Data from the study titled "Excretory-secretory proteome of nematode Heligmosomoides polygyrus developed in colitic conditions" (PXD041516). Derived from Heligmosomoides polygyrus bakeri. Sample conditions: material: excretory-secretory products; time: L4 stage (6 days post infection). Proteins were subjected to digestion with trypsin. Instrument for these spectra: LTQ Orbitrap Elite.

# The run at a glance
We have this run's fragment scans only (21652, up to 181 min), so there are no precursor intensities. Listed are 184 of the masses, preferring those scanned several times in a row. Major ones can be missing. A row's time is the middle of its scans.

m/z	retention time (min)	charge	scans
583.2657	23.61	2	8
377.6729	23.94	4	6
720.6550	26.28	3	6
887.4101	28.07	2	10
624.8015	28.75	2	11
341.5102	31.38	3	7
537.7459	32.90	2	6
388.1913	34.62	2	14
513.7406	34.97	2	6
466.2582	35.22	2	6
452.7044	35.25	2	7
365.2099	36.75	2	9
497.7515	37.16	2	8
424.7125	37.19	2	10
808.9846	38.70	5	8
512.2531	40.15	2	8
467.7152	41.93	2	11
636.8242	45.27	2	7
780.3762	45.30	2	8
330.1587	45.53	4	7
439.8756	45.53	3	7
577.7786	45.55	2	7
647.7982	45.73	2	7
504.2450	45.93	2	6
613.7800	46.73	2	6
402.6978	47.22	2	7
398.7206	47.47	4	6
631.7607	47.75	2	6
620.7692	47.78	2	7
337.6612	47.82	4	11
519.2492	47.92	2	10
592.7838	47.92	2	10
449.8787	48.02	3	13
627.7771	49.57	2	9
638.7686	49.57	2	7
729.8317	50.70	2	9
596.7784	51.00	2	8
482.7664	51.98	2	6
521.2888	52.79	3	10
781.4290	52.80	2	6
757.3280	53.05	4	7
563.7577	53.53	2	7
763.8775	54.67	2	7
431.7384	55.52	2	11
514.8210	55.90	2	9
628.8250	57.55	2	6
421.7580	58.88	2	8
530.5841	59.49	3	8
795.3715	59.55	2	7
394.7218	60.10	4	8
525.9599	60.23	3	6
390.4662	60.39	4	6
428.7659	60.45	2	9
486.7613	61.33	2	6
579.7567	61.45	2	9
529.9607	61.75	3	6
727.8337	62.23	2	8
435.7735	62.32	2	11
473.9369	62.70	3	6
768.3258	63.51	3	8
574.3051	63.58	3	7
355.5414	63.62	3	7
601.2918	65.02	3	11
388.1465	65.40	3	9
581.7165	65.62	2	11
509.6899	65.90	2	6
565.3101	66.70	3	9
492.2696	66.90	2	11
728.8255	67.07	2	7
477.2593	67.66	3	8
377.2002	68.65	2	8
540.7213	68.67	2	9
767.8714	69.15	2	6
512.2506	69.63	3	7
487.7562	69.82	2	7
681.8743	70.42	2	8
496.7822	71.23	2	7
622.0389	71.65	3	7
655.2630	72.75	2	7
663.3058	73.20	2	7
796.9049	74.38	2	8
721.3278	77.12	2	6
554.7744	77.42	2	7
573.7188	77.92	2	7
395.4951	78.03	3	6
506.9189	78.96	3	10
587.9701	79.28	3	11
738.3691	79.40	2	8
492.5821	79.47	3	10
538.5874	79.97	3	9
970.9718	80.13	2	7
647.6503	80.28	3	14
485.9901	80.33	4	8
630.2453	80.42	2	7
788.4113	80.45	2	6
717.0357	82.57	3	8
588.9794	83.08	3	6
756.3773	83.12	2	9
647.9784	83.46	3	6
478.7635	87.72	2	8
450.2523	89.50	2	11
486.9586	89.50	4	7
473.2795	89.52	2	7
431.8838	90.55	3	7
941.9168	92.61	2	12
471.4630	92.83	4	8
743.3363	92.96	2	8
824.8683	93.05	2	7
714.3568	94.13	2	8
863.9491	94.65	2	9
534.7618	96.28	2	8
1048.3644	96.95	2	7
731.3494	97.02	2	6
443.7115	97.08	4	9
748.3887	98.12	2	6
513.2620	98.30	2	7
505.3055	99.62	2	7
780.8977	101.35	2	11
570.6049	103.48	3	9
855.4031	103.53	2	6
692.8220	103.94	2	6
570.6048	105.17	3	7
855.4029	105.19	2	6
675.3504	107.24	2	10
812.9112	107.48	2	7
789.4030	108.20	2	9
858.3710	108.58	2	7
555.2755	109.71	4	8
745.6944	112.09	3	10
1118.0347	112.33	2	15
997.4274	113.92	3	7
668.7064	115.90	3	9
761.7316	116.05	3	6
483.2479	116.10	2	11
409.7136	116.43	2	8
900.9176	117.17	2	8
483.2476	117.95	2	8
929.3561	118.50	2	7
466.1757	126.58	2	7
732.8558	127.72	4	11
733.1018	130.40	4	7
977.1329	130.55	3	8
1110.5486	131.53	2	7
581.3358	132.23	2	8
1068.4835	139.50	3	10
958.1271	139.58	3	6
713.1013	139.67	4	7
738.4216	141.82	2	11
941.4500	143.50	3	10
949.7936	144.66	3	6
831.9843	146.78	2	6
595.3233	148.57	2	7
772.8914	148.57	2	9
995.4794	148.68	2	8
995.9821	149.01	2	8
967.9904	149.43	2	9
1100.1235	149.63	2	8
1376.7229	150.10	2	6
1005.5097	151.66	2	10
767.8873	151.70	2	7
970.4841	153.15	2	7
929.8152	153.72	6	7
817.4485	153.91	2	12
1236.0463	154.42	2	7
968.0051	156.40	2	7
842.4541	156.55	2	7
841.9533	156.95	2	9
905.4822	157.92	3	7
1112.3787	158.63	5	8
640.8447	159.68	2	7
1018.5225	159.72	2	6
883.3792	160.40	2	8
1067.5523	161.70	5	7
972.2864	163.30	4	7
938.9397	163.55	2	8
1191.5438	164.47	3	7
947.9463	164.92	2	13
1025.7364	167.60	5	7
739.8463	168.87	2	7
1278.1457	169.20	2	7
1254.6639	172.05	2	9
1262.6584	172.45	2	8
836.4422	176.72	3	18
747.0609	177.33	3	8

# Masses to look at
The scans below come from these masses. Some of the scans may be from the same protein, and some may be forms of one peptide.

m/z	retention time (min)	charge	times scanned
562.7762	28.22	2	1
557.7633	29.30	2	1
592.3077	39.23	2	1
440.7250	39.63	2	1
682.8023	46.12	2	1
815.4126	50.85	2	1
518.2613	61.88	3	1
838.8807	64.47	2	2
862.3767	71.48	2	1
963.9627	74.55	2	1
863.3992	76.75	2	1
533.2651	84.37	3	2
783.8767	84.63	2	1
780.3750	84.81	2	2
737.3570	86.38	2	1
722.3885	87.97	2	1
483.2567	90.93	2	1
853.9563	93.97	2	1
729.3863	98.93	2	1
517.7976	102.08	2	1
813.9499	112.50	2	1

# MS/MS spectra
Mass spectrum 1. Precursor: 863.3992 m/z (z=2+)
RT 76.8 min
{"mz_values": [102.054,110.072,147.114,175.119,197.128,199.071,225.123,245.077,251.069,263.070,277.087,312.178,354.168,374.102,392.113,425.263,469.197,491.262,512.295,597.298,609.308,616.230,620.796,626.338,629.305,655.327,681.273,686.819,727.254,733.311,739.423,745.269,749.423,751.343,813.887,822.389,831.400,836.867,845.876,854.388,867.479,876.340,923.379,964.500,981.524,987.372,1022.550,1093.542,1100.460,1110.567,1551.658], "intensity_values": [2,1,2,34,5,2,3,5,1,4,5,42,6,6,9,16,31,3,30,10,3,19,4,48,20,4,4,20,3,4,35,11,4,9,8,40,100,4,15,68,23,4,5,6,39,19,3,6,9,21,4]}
Fragment annotation: y1 = 175.119, y2 = 312.178, y3 = 425.263, y4 = 512.295, y5 = 626.338, y6 = 739.423, y7 = 867.479, y8 = 981.524, y8^2 = 491.262, y9 = 1110.567, y10^2 = 629.305, y11^2 = 686.819, y12^2 = 751.343, b2 = 225.123, b3 = 354.168, b4 = 469.197, b5 = 616.230, b6 = 745.269, b8 = 987.372, b9 = 1100.460, y5-NH3 = 609.308, y8-NH3 = 964.500, y9-NH3 = 1093.542, y10-NH3^2 = 620.796, b6-CH4SO = 681.273, b6-H2O = 727.254, b8-CH4SO = 923.379, a2 = 197.128, precursor-CH4SO^2 = 831.400, precursor-H2O^2 = 854.388, internal ED = 245.077, internal DM[Oxidation] = 263.070, internal M[Oxidation]E = 277.087, internal EDM[Oxidation]-H2O = 374.102, internal EDM[Oxidation] = 392.113, Imm-E = 102.054, Imm-H = 110.072
Plausible peptides:
#1 [Gln->pyro-Glu]-QLEDM[Oxidation]ENQLNSLHR 99%

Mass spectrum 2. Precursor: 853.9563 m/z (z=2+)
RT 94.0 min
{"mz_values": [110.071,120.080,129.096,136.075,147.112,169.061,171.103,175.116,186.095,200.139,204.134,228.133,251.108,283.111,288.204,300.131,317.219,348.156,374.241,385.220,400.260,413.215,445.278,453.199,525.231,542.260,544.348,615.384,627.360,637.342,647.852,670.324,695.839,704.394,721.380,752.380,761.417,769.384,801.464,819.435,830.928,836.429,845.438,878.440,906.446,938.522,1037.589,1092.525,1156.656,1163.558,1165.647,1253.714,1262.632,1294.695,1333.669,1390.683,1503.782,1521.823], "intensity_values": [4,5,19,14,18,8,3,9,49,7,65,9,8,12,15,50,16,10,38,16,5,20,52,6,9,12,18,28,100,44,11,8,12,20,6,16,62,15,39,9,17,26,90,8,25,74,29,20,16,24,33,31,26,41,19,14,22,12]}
Fragment annotation: y1 = 147.112, y2 = 204.134, y3 = 317.219, y4 = 374.241, y5 = 445.278, y6 = 544.348, y7 = 615.384, y8 = 801.464, y9 = 938.522, y10 = 1037.589, y11 = 1165.647, y12 = 1294.695, y12^2 = 647.852, y13^2 = 704.394, y14 = 1521.823, y14^2 = 761.417, b3 = 300.131, b4 = 413.215, b5 = 542.260, b6 = 670.324, b7 = 769.384, b8 = 906.446, b9 = 1092.525, b10 = 1163.558, b11 = 1262.632, b12 = 1333.669, b13 = 1390.683, b13^2 = 695.839, b14 = 1503.782, b2-NH3 = 169.061, b5-NH3 = 525.231, a4 = 385.220, precursor-NH3^2 = 845.438, internal NL-CO = 200.139, internal NL = 228.133, Imm-H = 110.071
Plausible peptides:
#1 GQNLEQVHWAVAGLGK 99%

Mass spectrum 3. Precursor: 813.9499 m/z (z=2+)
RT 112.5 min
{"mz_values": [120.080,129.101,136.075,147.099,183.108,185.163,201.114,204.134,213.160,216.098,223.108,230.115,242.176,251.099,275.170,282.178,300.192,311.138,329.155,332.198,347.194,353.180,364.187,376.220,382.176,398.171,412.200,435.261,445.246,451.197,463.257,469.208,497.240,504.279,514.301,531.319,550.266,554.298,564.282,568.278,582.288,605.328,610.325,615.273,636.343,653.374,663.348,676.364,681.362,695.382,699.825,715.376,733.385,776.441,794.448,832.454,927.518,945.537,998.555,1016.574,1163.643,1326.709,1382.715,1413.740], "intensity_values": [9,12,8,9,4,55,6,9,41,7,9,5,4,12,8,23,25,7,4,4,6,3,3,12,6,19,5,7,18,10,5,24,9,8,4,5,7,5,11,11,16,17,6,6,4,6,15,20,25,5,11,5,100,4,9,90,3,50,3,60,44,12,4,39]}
Fragment annotation: y2 = 204.134, y3 = 275.170, y4 = 376.220, y5 = 504.279, y6 = 605.328, y7 = 676.364, y8 = 733.385, y9 = 832.454, y10 = 945.537, y11 = 1016.574, y12 = 1163.643, y13 = 1326.709, y14 = 1413.740, b2 = 213.160, b3 = 300.192, b4 = 463.257, b5 = 610.325, b6 = 681.362, b7 = 794.448, y1-H2O = 129.101, y8-H2O = 715.376, y11-H2O = 998.555, b3-H2O = 282.178, b4-H2O = 445.246, b6-H2O = 663.348, b7-H2O = 776.441, a2 = 185.163, a4 = 435.261, internal TQ = 230.115, internal YF = 311.138, internal FAI = 332.198, internal ISY = 364.187, internal YFA = 382.176, internal SYF = 398.171, internal SYFA = 469.208, Imm-F = 120.080, Imm-Y = 136.075
Plausible peptides:
#1 VISYFAIVGATQTAGK as its M+1 isotope 99%

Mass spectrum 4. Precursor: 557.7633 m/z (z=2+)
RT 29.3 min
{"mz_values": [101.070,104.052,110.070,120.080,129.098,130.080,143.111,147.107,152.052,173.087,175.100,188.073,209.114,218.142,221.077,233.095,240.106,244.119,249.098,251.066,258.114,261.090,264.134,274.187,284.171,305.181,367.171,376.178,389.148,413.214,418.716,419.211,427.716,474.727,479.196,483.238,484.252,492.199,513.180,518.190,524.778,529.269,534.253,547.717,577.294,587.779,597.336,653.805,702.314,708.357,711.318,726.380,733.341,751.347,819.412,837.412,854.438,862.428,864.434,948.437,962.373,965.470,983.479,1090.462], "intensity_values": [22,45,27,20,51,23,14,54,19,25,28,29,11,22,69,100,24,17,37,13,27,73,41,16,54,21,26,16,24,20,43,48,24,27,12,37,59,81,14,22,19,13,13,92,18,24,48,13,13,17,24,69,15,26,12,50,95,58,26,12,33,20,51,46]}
Fragment annotation: y2 = 284.171, y3 = 413.214, y4 = 484.252, y5 = 597.336, y6 = 726.380, y7 = 854.438, y8 = 983.479, b2 = 261.090, b3 = 389.148, b4 = 518.190, b6 = 702.314, y7-NH3 = 837.412, y7-H2O^2 = 418.716, y7-NH3^2 = 419.211, y8-H2O = 965.470, y8-H2O^2 = 483.238, a2 = 233.095, Imm-Q = 101.070, Imm-M = 104.052, Imm-H = 110.070
Plausible peptides:
#1 MEQEIAEHK 99%

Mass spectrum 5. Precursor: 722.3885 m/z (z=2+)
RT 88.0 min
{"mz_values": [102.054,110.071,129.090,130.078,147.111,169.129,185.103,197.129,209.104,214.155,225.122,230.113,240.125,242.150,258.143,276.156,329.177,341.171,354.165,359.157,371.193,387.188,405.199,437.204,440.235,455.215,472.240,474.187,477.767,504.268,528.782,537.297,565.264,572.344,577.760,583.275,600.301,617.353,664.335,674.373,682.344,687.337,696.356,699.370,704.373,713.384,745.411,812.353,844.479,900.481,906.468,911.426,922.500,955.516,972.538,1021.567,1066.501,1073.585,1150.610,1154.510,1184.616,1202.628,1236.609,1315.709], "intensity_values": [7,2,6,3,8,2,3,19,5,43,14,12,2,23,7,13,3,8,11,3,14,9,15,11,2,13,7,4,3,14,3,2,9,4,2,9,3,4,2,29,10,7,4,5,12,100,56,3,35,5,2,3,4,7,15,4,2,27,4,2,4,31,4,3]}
Fragment annotation: y1 = 147.111, y2 = 276.156, y3 = 405.199, y4 = 504.268, y5 = 617.353, y6 = 674.373, y7 = 745.411, y8 = 844.479, y9 = 972.538, y10 = 1073.585, y10^2 = 537.297, y11 = 1202.628, y12 = 1315.709, b2 = 242.150, b3 = 371.193, b4 = 472.240, b5 = 600.301, b6 = 699.370, y2-H2O = 258.143, y3-H2O = 387.188, y6-NH3^2 = 329.177, y9-NH3 = 955.516, y9-H2O^2 = 477.767, y10-NH3^2 = 528.782, y11-H2O = 1184.616, b2-NH3 = 225.122, b3-NH3 = 354.165, b4-NH3 = 455.215, b5-NH3 = 583.275, b6-NH3 = 682.344, b9-H2O = 922.500, b10-H2O = 1021.567, b11-H2O = 1150.610, a2 = 214.155, precursor-H2O^2 = 713.384, internal TQ = 230.113, internal ETQ = 359.157, Imm-E = 102.054
Plausible peptides:
#1 QLETQVAGLVEEK 99%

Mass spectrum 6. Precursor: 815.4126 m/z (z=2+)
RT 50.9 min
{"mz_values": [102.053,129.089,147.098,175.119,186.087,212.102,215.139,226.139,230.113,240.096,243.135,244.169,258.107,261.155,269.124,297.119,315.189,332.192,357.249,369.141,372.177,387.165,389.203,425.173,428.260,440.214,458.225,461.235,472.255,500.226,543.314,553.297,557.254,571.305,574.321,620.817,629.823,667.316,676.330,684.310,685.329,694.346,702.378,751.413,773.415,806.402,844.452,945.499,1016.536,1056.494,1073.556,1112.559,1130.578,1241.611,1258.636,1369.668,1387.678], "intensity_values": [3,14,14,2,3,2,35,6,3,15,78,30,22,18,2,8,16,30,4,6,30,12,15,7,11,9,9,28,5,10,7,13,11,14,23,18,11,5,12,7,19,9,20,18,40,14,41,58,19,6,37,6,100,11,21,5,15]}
Fragment annotation: y2 = 261.155, y3 = 332.192, y4 = 461.235, y5 = 574.321, y6 = 702.378, y7 = 773.415, y8 = 844.452, y9 = 945.499, y10 = 1016.536, y11 = 1073.556, y12 = 1130.578, y13 = 1258.636, y13^2 = 629.823, y14 = 1387.678, y14^2 = 694.346, b2 = 243.135, b3 = 372.177, b5 = 557.254, b11 = 1056.494, b14 = 1369.668, y12-H2O = 1112.559, y13-NH3 = 1241.611, y13-H2O^2 = 620.817, a2 = 215.139, precursor-H2O^2 = 806.402, internal QG = 186.087, internal GAT-H2O = 212.102, internal GAT = 230.113, internal EQ-H2O = 240.096, internal EQ = 258.107
Plausible peptides:
#1 LEEQGGATAAQLEANK 90%

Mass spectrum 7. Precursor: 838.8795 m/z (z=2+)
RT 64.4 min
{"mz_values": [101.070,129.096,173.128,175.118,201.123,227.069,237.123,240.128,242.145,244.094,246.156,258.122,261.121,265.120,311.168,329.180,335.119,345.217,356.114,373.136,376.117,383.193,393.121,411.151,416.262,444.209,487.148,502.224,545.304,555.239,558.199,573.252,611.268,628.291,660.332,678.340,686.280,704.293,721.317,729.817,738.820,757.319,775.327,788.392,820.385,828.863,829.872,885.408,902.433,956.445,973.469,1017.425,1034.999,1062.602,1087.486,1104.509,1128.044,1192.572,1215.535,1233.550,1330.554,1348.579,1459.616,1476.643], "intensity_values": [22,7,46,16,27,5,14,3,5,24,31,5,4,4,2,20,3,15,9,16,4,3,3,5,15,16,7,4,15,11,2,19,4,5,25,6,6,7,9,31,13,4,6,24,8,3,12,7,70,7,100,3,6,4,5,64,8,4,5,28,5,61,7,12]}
Fragment annotation: y1 = 175.118, y2 = 246.156, y4 = 416.262, y5 = 545.304, y6 = 660.332, y7 = 788.392, y8 = 902.433, y9 = 973.469, y10 = 1104.509, y11 = 1233.550, y12 = 1348.579, y13 = 1476.643, y13^2 = 738.820, b2 = 201.123, b3 = 329.180, b4 = 444.209, b5 = 573.252, b6 = 704.293, b7 = 775.327, b9 = 1017.425, y8-NH3 = 885.408, y9-NH3 = 956.445, y10-NH3 = 1087.486, y11-H2O = 1215.535, y13-NH3 = 1459.616, y13-H2O^2 = 729.817, b3-H2O = 311.168, b5-H2O = 555.239, b6-H2O = 686.280, b7-H2O = 757.319, a2 = 173.128, precursor-H2O^2 = 829.872, internal QD = 244.094, internal QDE = 373.136, internal DEM = 376.117, Imm-Q = 101.070
Plausible peptides:
#1 SLQDEMANQDEAVAR 99%

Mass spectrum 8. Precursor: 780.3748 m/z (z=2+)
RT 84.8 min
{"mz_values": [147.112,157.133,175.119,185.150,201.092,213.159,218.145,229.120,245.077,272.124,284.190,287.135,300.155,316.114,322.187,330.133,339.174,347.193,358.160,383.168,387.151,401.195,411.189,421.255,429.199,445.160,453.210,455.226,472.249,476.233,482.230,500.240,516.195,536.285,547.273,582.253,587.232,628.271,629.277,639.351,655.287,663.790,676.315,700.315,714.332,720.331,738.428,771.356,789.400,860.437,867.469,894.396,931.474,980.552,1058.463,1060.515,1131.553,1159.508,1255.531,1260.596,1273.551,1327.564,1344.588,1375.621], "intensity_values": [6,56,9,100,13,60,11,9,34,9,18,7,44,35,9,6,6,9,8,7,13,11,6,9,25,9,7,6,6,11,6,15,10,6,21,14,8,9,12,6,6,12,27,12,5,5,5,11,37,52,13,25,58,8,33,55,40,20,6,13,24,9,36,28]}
Fragment annotation: y1 = 147.112, y3 = 347.193, y4 = 476.233, y5 = 547.273, y6 = 676.315, y7 = 789.400, y8 = 860.437, y9 = 931.474, y10 = 1060.515, y11 = 1131.553, y12 = 1260.596, y13 = 1375.621, b3 = 300.155, b4 = 429.199, b5 = 500.240, b6 = 629.277, b7 = 700.315, b8 = 771.356, b4-H2O = 411.189, b5-H2O = 482.230, a2 = 157.133, internal LD = 229.120, internal DE = 245.077, internal AEA = 272.124, internal DEA = 316.114, internal LDE = 358.160, internal DEAE = 445.160
Plausible peptides:
#1 ALDEAEAALEAEEAK 99%

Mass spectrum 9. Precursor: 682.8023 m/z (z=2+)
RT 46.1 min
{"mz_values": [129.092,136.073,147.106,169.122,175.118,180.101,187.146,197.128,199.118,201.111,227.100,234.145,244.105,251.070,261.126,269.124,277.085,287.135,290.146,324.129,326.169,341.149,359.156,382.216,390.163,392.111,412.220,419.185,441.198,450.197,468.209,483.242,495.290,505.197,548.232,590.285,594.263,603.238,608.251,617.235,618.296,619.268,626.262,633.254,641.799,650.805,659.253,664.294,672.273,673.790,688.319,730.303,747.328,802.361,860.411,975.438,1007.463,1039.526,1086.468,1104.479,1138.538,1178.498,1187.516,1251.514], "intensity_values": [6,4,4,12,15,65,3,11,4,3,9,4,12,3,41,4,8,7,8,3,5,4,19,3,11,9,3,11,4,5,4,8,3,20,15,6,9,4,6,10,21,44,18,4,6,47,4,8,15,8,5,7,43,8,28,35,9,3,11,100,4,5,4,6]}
Fragment annotation: y1 = 175.118, y2 = 290.146, y3 = 419.185, y4 = 548.232, y5 = 619.268, y6 = 747.328, y7 = 860.411, y8 = 975.438, y9 = 1104.479, y10 = 1251.514, y10^2 = 626.262, b2 = 261.126, b4 = 505.197, y6-NH3 = 730.303, y9-H2O = 1086.468, y10-CH4SO = 1187.516, y10-CH4SO^2 = 594.263, b2-CH4SO = 197.128, b3-CH4SO = 326.169, b4-CH4SO = 441.198, precursor-CH4SO^2 = 650.805, internal M[Oxidation]E = 277.085, internal M[Oxidation]ED = 392.111
Plausible peptides:
#1 LM[Oxidation]EDLQAEEDR 99%

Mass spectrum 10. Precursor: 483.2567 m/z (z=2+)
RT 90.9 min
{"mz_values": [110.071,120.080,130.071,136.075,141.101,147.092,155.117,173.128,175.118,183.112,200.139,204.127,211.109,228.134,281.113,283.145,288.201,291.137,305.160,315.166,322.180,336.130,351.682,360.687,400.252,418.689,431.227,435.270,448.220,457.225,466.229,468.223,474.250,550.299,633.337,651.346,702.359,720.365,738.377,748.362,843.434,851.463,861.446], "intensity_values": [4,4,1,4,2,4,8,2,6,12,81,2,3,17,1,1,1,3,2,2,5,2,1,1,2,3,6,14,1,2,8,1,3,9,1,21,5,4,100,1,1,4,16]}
Fragment annotation: y1 = 175.118, y3 = 435.270, y4 = 550.299, y5 = 651.346, y6 = 738.377, y7 = 851.463, b2 = 228.134, b3 = 315.166, y2-NH3 = 305.160, y5-H2O = 633.337, y6-H2O = 720.365, y6-H2O^2 = 360.687, b2-NH3 = 211.109, a2 = 200.139, precursor-H2O^2 = 474.250, Imm-F = 120.080
Plausible peptides:
#1 NLSTDLFR 99%

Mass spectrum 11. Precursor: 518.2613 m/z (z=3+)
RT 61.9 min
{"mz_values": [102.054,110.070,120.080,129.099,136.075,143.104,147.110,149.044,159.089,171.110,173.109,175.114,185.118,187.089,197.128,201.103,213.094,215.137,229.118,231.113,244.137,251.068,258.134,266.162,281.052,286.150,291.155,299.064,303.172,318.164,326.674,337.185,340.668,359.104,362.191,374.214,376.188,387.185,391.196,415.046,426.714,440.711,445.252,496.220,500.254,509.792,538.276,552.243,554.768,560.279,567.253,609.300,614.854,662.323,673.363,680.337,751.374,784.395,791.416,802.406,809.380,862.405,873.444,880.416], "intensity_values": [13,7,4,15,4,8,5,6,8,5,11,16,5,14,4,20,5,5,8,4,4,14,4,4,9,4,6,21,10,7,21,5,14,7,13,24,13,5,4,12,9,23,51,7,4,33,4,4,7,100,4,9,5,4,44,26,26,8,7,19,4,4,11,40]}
Fragment annotation: y3 = 374.214, y4 = 445.252, y5 = 560.279, y6 = 673.363, y6^2 = 337.185, y7 = 802.406, y8 = 873.444, b2 = 266.162, b4 = 496.220, b5 = 609.300, b6 = 680.337, b6^2 = 340.668, b7 = 751.374, b7^2 = 376.188, b8 = 880.416, b8^2 = 440.711, b10^2 = 554.768, y2-NH3 = 286.150, y7-H2O = 784.395, b6-H2O = 662.323, b8-H2O = 862.405, internal DL = 229.118, Imm-E = 102.054, Imm-H = 110.070
Plausible peptides:
#1 KHDDLAAELDAAQR 99%

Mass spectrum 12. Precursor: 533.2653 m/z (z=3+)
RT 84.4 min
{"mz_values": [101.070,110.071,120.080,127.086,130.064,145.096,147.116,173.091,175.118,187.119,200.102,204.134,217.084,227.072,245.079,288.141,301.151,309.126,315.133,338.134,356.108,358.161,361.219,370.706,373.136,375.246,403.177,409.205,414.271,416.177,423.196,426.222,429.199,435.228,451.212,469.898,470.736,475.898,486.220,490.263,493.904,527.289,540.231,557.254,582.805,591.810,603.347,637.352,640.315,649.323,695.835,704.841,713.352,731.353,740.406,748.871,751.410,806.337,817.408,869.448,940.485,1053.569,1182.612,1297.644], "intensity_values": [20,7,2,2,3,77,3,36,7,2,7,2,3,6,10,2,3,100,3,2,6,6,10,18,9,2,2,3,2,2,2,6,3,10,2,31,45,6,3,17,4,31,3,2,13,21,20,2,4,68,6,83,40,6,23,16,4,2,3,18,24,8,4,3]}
Fragment annotation: y1 = 175.118, y3 = 361.219, y4 = 490.263, y5 = 603.347, y6 = 740.406, y6^2 = 370.706, y7 = 869.448, y7^2 = 435.228, y8 = 940.485, y9 = 1053.569, y9^2 = 527.289, y10 = 1182.612, y10^2 = 591.810, y11 = 1297.644, y11^2 = 649.323, y12^2 = 713.352, y13^2 = 748.871, b2 = 173.091, b3 = 301.151, b4 = 416.177, y7-H2O^2 = 426.222, y10-H2O^2 = 582.805, y11-H2O^2 = 640.315, y12-NH3^2 = 704.841, a2 = 145.096, internal AQ = 200.102, internal ES = 217.084, internal DE = 245.079, internal AQD = 315.133, internal DEL = 358.161, internal QDE = 373.136, internal DELA = 429.199, internal QDEL = 486.220, Imm-Q = 101.070, Imm-H = 110.071
Plausible peptides:
#1 TAQDELAEHLESVR 99%

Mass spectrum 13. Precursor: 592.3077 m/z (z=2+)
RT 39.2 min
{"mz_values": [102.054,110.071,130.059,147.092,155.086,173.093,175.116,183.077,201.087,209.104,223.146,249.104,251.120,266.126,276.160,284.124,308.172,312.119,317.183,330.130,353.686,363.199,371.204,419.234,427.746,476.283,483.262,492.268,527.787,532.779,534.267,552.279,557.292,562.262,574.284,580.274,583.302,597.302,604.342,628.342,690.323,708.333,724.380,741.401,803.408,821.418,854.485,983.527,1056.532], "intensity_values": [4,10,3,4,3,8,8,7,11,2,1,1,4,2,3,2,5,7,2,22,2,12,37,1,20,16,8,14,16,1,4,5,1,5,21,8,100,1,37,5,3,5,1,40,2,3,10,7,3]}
Fragment annotation: y1 = 175.116, y3 = 363.199, y4 = 476.283, y5 = 604.342, y6 = 741.401, y6^2 = 371.204, y7 = 854.485, y7^2 = 427.746, y8 = 983.527, y8^2 = 492.268, y9^2 = 527.787, b2 = 201.087, b3 = 330.130, b5 = 580.274, b6 = 708.333, b7 = 821.418, y6-NH3 = 724.380, y7-NH3^2 = 419.234, y8-H2O^2 = 483.262, b2-H2O = 183.077, b3-H2O = 312.119, b5-H2O = 562.262, b6-H2O = 690.323, b7-H2O = 803.408, a1 = 102.054, a2 = 173.093, a5 = 552.279, precursor-H2O^2 = 583.302, internal HQ = 266.126, Imm-H = 110.071
Plausible peptides:
#1 EAELHQLSTR 99%

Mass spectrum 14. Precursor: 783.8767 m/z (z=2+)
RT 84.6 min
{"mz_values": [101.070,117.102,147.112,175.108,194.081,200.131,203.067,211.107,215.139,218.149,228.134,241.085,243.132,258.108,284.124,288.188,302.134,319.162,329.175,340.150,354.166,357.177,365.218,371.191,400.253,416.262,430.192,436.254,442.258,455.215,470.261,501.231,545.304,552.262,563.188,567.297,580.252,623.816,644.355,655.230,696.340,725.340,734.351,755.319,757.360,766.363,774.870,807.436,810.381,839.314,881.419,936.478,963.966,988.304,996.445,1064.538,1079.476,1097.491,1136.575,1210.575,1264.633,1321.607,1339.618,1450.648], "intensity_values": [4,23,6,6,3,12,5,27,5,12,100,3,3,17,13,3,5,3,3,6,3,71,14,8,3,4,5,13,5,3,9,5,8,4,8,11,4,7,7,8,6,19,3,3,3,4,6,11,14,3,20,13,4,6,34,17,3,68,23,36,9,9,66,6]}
Fragment annotation: y1 = 147.112, y2 = 218.149, y3 = 365.218, y4 = 436.254, y5 = 567.297, y6 = 696.340, y7 = 810.381, y8 = 881.419, y9 = 996.445, y10 = 1097.491, y11 = 1210.575, y12 = 1339.618, b2 = 228.134, b3 = 357.177, b4 = 470.261, y10-H2O = 1079.476, y12-H2O = 1321.607, y13-NH3 = 1450.648, y13-H2O^2 = 725.340, b2-NH3 = 211.107, b3-NH3 = 340.150, precursor-H2O^2 = 774.870, internal LT = 215.139, internal EL = 243.132, internal QE = 258.108, internal QEL = 371.191, Imm-Q = 101.070
Plausible peptides:
#1 VQELTDANEMAFAK 99%

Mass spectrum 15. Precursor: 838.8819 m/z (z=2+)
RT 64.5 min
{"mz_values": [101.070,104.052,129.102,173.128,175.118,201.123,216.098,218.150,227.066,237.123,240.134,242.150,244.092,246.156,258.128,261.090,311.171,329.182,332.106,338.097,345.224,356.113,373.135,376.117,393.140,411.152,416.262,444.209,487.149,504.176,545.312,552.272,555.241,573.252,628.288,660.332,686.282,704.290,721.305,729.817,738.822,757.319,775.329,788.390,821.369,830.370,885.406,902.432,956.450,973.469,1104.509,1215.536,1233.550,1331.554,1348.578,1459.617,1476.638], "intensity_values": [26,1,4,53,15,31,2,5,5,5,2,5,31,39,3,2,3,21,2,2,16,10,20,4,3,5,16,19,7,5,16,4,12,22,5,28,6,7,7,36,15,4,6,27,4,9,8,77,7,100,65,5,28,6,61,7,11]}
The same precursor as scan 7 and at about the same time. Recurring here: that scan's y7, y8, y9, y10, y11, y12, y13 and y13^2.
Fragment annotation: y1 = 175.118, y2 = 246.156, y3 = 345.224, y4 = 416.262, y6 = 660.332, y7 = 788.390, y8 = 902.432, y9 = 973.469, y10 = 1104.509, y11 = 1233.550, y12 = 1348.578, y13 = 1476.638, y13^2 = 738.822, b2 = 201.123, b3 = 329.182, b4 = 444.209, b5 = 573.252, b6 = 704.290, b7 = 775.329, y8-NH3 = 885.406, y9-NH3 = 956.450, y11-H2O = 1215.536, y12-NH3 = 1331.554, y13-NH3 = 1459.617, y13-H2O^2 = 729.817, b3-H2O = 311.171, b5-H2O = 555.241, b6-H2O = 686.282, b7-H2O = 757.319, a2 = 173.128, precursor-NH3^2 = 830.370, internal QD-CO = 216.098, internal LQ = 242.150, internal QD = 244.092, internal EM = 261.090, internal QDE = 373.135, internal DEM = 376.117, internal QDEM = 504.176, Imm-Q = 101.070, Imm-M = 104.052
Plausible peptides:
#1 SLQDEMANQDEAVAR 99%

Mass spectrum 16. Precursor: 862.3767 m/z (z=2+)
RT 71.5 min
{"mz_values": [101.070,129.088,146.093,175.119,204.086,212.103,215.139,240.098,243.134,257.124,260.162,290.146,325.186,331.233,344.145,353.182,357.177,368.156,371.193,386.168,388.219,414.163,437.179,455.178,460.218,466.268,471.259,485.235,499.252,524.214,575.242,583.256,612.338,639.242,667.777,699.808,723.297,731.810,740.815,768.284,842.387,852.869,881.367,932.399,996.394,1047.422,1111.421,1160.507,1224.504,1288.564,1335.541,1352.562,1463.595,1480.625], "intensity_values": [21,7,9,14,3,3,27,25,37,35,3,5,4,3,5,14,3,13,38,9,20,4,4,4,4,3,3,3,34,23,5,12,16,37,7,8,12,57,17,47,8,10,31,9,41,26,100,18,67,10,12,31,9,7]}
Fragment annotation: y1 = 175.119, y2 = 290.146, y3 = 437.179, y4 = 524.214, y5 = 639.242, y6 = 768.284, y7 = 881.367, y8 = 996.394, y9 = 1111.421, y10 = 1224.504, y11 = 1352.562, y12 = 1480.625, y12^2 = 740.815, b2 = 243.134, b3 = 371.193, b4 = 499.252, b5 = 612.338, b7 = 842.387, y4-CH4SO = 460.218, y5-CH4SO = 575.242, y8-CH4SO = 932.399, y9-CH4SO = 1047.422, y10-CH4SO = 1160.507, y11-CH4SO = 1288.564, y11-NH3 = 1335.541, y11-H2O^2 = 667.777, y12-NH3 = 1463.595, y12-H2O^2 = 731.810, b3-H2O = 353.182, a2 = 215.139, a4 = 471.259, precursor-H2O^2 = 852.869, internal QQ = 257.124, internal LDD = 344.145, internal QLD = 357.177, internal EQQ-H2O = 368.156, internal EQQ = 386.168, internal QQLD = 485.235, Imm-Q = 101.070
Plausible peptides:
#1 LEQQLDDLEDSM[Oxidation]DR as its M+1 isotope 99%

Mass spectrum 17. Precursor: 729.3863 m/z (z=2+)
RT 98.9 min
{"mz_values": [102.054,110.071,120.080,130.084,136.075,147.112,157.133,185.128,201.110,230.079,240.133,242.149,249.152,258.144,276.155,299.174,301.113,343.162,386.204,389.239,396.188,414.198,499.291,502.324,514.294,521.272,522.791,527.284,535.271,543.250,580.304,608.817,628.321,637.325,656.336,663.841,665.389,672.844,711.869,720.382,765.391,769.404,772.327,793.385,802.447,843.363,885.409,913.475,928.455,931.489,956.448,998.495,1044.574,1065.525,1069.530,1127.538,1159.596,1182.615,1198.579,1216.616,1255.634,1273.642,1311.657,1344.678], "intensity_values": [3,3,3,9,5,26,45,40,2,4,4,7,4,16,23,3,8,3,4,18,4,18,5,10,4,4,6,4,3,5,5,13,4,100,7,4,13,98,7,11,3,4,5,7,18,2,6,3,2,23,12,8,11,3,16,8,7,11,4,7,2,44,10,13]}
Fragment annotation: y1 = 147.112, y2 = 276.155, y3 = 389.239, y4 = 502.324, y5 = 665.389, y6 = 802.447, y7 = 931.489, y8 = 1044.574, y8^2 = 522.791, y9 = 1159.596, y9^2 = 580.304, y10 = 1216.616, y10^2 = 608.817, y11 = 1273.642, y11^2 = 637.325, y12 = 1344.678, y12^2 = 672.844, b2 = 185.128, b3 = 242.149, b4 = 299.174, b5 = 414.198, b6 = 527.284, b8 = 793.385, b9 = 956.448, b10 = 1069.530, b10^2 = 535.271, b11 = 1182.615, b12 = 1311.657, y1-NH3 = 130.084, y2-H2O = 258.144, y7-H2O = 913.475, y11-H2O = 1255.634, y11-H2O^2 = 628.321, y12-H2O^2 = 663.841, b5-H2O = 396.188, a2 = 157.133, a5 = 386.204, a6 = 499.291, a8 = 765.391, a9 = 928.455, precursor-H2O^2 = 720.382, internal GGD = 230.079, internal AGGD = 301.113, internal GGDI = 343.162, Imm-E = 102.054, Imm-H = 110.071, Imm-Y = 136.075
Plausible peptides:
#1 LAGGDIEHYLLEK 99%

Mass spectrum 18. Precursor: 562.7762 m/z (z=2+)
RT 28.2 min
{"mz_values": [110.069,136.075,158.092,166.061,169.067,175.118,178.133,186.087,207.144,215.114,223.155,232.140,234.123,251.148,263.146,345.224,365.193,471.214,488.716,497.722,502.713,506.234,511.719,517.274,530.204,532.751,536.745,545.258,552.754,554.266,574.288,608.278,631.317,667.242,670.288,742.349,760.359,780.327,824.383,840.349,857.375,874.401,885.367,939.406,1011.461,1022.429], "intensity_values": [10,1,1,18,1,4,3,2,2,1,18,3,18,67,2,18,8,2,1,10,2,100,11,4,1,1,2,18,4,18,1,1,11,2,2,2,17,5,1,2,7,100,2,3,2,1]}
Fragment annotation: y1 = 175.118, y2 = 232.140, y3 = 345.224, y5 = 517.274, y6 = 631.317, y7 = 760.359, y8 = 874.401, y9 = 1011.461, y9^2 = 506.234, b2 = 251.148, b3 = 365.193, b5 = 608.278, b7 = 780.327, y1-NH3 = 158.092, y2-NH3 = 215.114, y7-H2O = 742.349, y8-NH3 = 857.375, y9-NH3^2 = 497.722, a2 = 223.155, precursor-NH3^2 = 554.266, Imm-H = 110.069
Plausible peptides:
#1 LHNENGDLGR 99%

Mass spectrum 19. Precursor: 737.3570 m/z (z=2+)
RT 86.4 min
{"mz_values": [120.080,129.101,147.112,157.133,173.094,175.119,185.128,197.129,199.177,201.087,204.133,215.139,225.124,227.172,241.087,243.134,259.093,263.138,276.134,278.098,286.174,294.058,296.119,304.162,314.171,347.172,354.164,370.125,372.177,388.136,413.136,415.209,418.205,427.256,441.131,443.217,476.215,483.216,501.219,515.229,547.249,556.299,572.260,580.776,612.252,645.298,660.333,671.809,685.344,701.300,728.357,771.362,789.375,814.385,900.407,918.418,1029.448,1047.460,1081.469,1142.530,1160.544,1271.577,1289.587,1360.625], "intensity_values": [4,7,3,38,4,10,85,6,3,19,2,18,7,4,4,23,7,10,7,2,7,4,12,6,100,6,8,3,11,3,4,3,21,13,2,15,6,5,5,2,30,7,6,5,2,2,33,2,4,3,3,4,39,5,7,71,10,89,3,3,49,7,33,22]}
Fragment annotation: y1 = 175.119, y2 = 304.162, y3 = 418.205, y4 = 547.249, y5 = 660.333, y6 = 789.375, y7 = 918.418, y8 = 1047.460, y9 = 1160.544, y9^2 = 580.776, y10 = 1289.587, y10^2 = 645.298, y11 = 1360.625, b2 = 185.128, b3 = 314.171, b4 = 427.256, b5 = 556.299, b6 = 685.344, b7 = 814.385, y6-H2O = 771.362, y7-H2O = 900.407, y8-H2O = 1029.448, y8-H2O^2 = 515.229, y9-H2O = 1142.530, y9-NH3^2 = 572.260, y10-H2O = 1271.577, y11-H2O^2 = 671.809, a2 = 157.133, a3 = 286.174, precursor-H2O^2 = 728.357, internal AE-CO = 173.094, internal AE = 201.087, internal EL-CO = 215.139, internal EL-H2O = 225.124, internal EL = 243.134, internal EE = 259.093, internal ELE-H2O = 354.164, internal EEE-H2O = 370.125, internal ELE = 372.177, internal EEE = 388.136, internal AELE = 443.217, internal ELEE = 501.219
Plausible peptides:
#1 IAELEEELENER 99%

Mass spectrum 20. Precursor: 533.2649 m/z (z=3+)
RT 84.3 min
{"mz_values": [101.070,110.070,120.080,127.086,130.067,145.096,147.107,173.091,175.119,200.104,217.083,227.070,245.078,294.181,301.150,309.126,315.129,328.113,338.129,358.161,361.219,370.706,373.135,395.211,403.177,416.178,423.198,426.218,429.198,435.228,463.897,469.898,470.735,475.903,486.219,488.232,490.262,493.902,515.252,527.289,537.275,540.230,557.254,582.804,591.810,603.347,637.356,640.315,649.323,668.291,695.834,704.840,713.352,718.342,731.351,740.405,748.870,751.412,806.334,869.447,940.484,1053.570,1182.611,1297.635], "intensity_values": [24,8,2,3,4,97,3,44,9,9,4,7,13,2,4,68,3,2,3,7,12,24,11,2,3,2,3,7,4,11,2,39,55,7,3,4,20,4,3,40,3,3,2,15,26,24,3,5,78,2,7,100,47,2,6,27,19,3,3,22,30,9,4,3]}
The same precursor as scan 12 and at about the same time. Shared peaks include that scan's y9, y9^2, y10, y10^2, y11, y11^2, y12^2 and y13^2.
Fragment annotation: y1 = 175.119, y3 = 361.219, y4 = 490.262, y5 = 603.347, y6 = 740.405, y6^2 = 370.706, y7 = 869.447, y7^2 = 435.228, y8 = 940.484, y9 = 1053.570, y9^2 = 527.289, y10 = 1182.611, y10^2 = 591.810, y11 = 1297.635, y11^2 = 649.323, y12^2 = 713.352, y12^3 = 475.903, y13^2 = 748.870, b2 = 173.091, b3 = 301.150, b4 = 416.178, y7-H2O^2 = 426.218, y10-H2O^2 = 582.804, y11-H2O^2 = 640.315, y12-NH3^2 = 704.840, a2 = 145.096, internal AQ = 200.104, internal ES = 217.083, internal DE = 245.078, internal AQD = 315.129, internal DEL = 358.161, internal QDE = 373.135, internal DELA = 429.198, internal QDEL = 486.219, Imm-Q = 101.070, Imm-H = 110.070
Plausible peptides:
#1 TAQDELAEHLESVR 99%

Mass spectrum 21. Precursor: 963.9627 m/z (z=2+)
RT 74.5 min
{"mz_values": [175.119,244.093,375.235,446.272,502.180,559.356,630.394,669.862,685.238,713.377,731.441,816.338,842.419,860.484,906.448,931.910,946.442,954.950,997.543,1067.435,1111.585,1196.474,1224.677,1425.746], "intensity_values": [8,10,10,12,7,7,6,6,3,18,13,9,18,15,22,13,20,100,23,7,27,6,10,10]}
Fragment annotation: y1 = 175.119, y3 = 375.235, y4 = 446.272, y5 = 559.356, y6 = 630.394, y7 = 731.441, y8 = 860.484, y9 = 997.543, y10 = 1111.585, y11 = 1224.677, y12^2 = 669.862, y13 = 1425.746, y13^2 = 713.377, y15^2 = 842.419, y16^2 = 906.448, b2 = 244.093, b4 = 502.180, b7 = 816.338, b9 = 1067.435, b10 = 1196.474, b6-H2O = 685.238, precursor-H2O^2 = 954.950
Plausible peptides:
#1 DQEESNLNHETALASLR 99%

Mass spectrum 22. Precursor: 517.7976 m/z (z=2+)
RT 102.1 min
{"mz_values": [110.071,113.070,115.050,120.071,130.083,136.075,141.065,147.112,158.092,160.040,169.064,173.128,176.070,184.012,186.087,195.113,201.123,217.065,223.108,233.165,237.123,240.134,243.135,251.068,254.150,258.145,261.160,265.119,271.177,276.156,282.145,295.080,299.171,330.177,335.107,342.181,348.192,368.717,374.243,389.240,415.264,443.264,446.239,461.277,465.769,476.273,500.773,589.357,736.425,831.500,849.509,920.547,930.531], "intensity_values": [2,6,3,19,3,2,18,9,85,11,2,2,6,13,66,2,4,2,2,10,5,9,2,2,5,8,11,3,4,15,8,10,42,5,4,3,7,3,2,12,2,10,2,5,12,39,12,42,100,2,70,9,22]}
Fragment annotation: y1 = 147.112, y2 = 276.156, y3 = 389.240, y4 = 476.273, y5 = 589.357, y6 = 736.425, y6^2 = 368.717, y7 = 849.509, y8 = 920.547, b2 = 186.087, b3 = 299.171, b4 = 446.239, y2-H2O = 258.145, y7-H2O = 831.500, b3-NH3 = 282.145, a2 = 158.092, a3 = 271.177, internal LS-CO = 173.128, internal LS = 201.123, internal LF-CO = 233.165, internal LE = 243.135, internal LF = 261.160, internal FLS = 348.192, internal LFL = 374.243, internal LFLS = 461.277
Plausible peptides:
#1 NALFLSLEK 99%

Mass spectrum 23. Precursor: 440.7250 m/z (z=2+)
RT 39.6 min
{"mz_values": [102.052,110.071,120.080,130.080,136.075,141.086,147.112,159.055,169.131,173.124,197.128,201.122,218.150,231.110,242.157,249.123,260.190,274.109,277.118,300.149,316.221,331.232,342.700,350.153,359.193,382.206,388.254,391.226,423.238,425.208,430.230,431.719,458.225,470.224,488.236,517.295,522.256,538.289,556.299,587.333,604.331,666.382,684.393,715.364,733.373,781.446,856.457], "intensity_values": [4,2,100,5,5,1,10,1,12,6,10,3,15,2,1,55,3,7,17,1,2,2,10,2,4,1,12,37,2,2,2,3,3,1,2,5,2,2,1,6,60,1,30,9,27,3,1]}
Fragment annotation: y1 = 147.112, y2 = 218.150, y3 = 331.232, y4 = 388.254, y5 = 517.295, y6 = 604.331, y7 = 733.373, b2 = 277.118, y2-NH3 = 201.122, y7-H2O = 715.364, a2 = 249.123, precursor-H2O^2 = 431.719, Imm-F = 120.080
Plausible peptides:
#1 FESEGLAK 99%

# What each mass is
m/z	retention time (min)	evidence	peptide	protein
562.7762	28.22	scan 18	LHNENGDLGR	Myosin-3 (A0A183FTG3)
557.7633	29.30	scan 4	MEQEIAEHK	Myosin-3 (A0A183FTG3)
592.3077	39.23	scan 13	EAELHQLSTR	Myosin-3 (A0A183FTG3)
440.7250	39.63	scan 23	FESEGLAK	Myosin-3 (A0A183FTG3)
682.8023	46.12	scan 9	LM[Oxidation]EDLQAEEDR	Myosin-3 (A0A183FTG3)
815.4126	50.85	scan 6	LEEQGGATAAQLEANK	Myosin-3 (A0A183FTG3)
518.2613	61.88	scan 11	KHDDLAAELDAAQR	Myosin-3 (A0A183FTG3)
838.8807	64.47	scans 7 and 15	SLQDEMANQDEAVAR	Myosin-3 (A0A183FTG3)
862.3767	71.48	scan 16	LEQQLDDLEDSM[Oxidation]DR as its M+1 isotope	Myosin-3 (A0A183FTG3)
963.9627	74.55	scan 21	DQEESNLNHETALASLR	Myosin-3 (A0A183FTG3)
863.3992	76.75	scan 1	[Gln->pyro-Glu]-QLEDM[Oxidation]ENQLNSLHR	Myosin-3 (A0A183FTG3)
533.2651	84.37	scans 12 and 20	TAQDELAEHLESVR	Myosin-3 (A0A183FTG3)
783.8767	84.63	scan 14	VQELTDANEMAFAK	Myosin-3 (A0A183FTG3)
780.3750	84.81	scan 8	ALDEAEAALEAEEAK	Myosin-3 (A0A183FTG3)
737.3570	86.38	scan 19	IAELEEELENER	Myosin-3 (A0A183FTG3)
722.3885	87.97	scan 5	QLETQVAGLVEEK	Myosin-3 (A0A183FTG3)
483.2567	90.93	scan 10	NLSTDLFR	Myosin-3 (A0A183FTG3)
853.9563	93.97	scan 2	GQNLEQVHWAVAGLGK	Myosin-3 (A0A183FTG3)
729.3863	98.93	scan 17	LAGGDIEHYLLEK	Myosin-3 (A0A183FTG3)
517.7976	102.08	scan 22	NALFLSLEK	Myosin-3 (A0A183FTG3)
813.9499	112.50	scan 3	VISYFAIVGATQTAGK as its M+1 isotope	Myosin-3 (A0A183FTG3)

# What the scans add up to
- Scans 1, 2, 3, 4, 5, 6, 7, 8, 9, 10, 11, 12, 13, 14, 15, 16, 17, 18, 19, 20, 21, 22 and 23: 21 peptides of Myosin-3 (HPBE_LOCUS11362, A0A183FTG3). These scans cover residues 190-205, 257-269, 413-428, 892-913, 963-971, 997-1011, 1026-1036, 1047-1060, 1104-1113, 1135-1146, 1170-1185, 1197-1213, 1300-1323, 1395-1402, 1417-1430, 1518-1531, 1535-1542, 1545-1558 and 1602-1616 of its 2017 residues.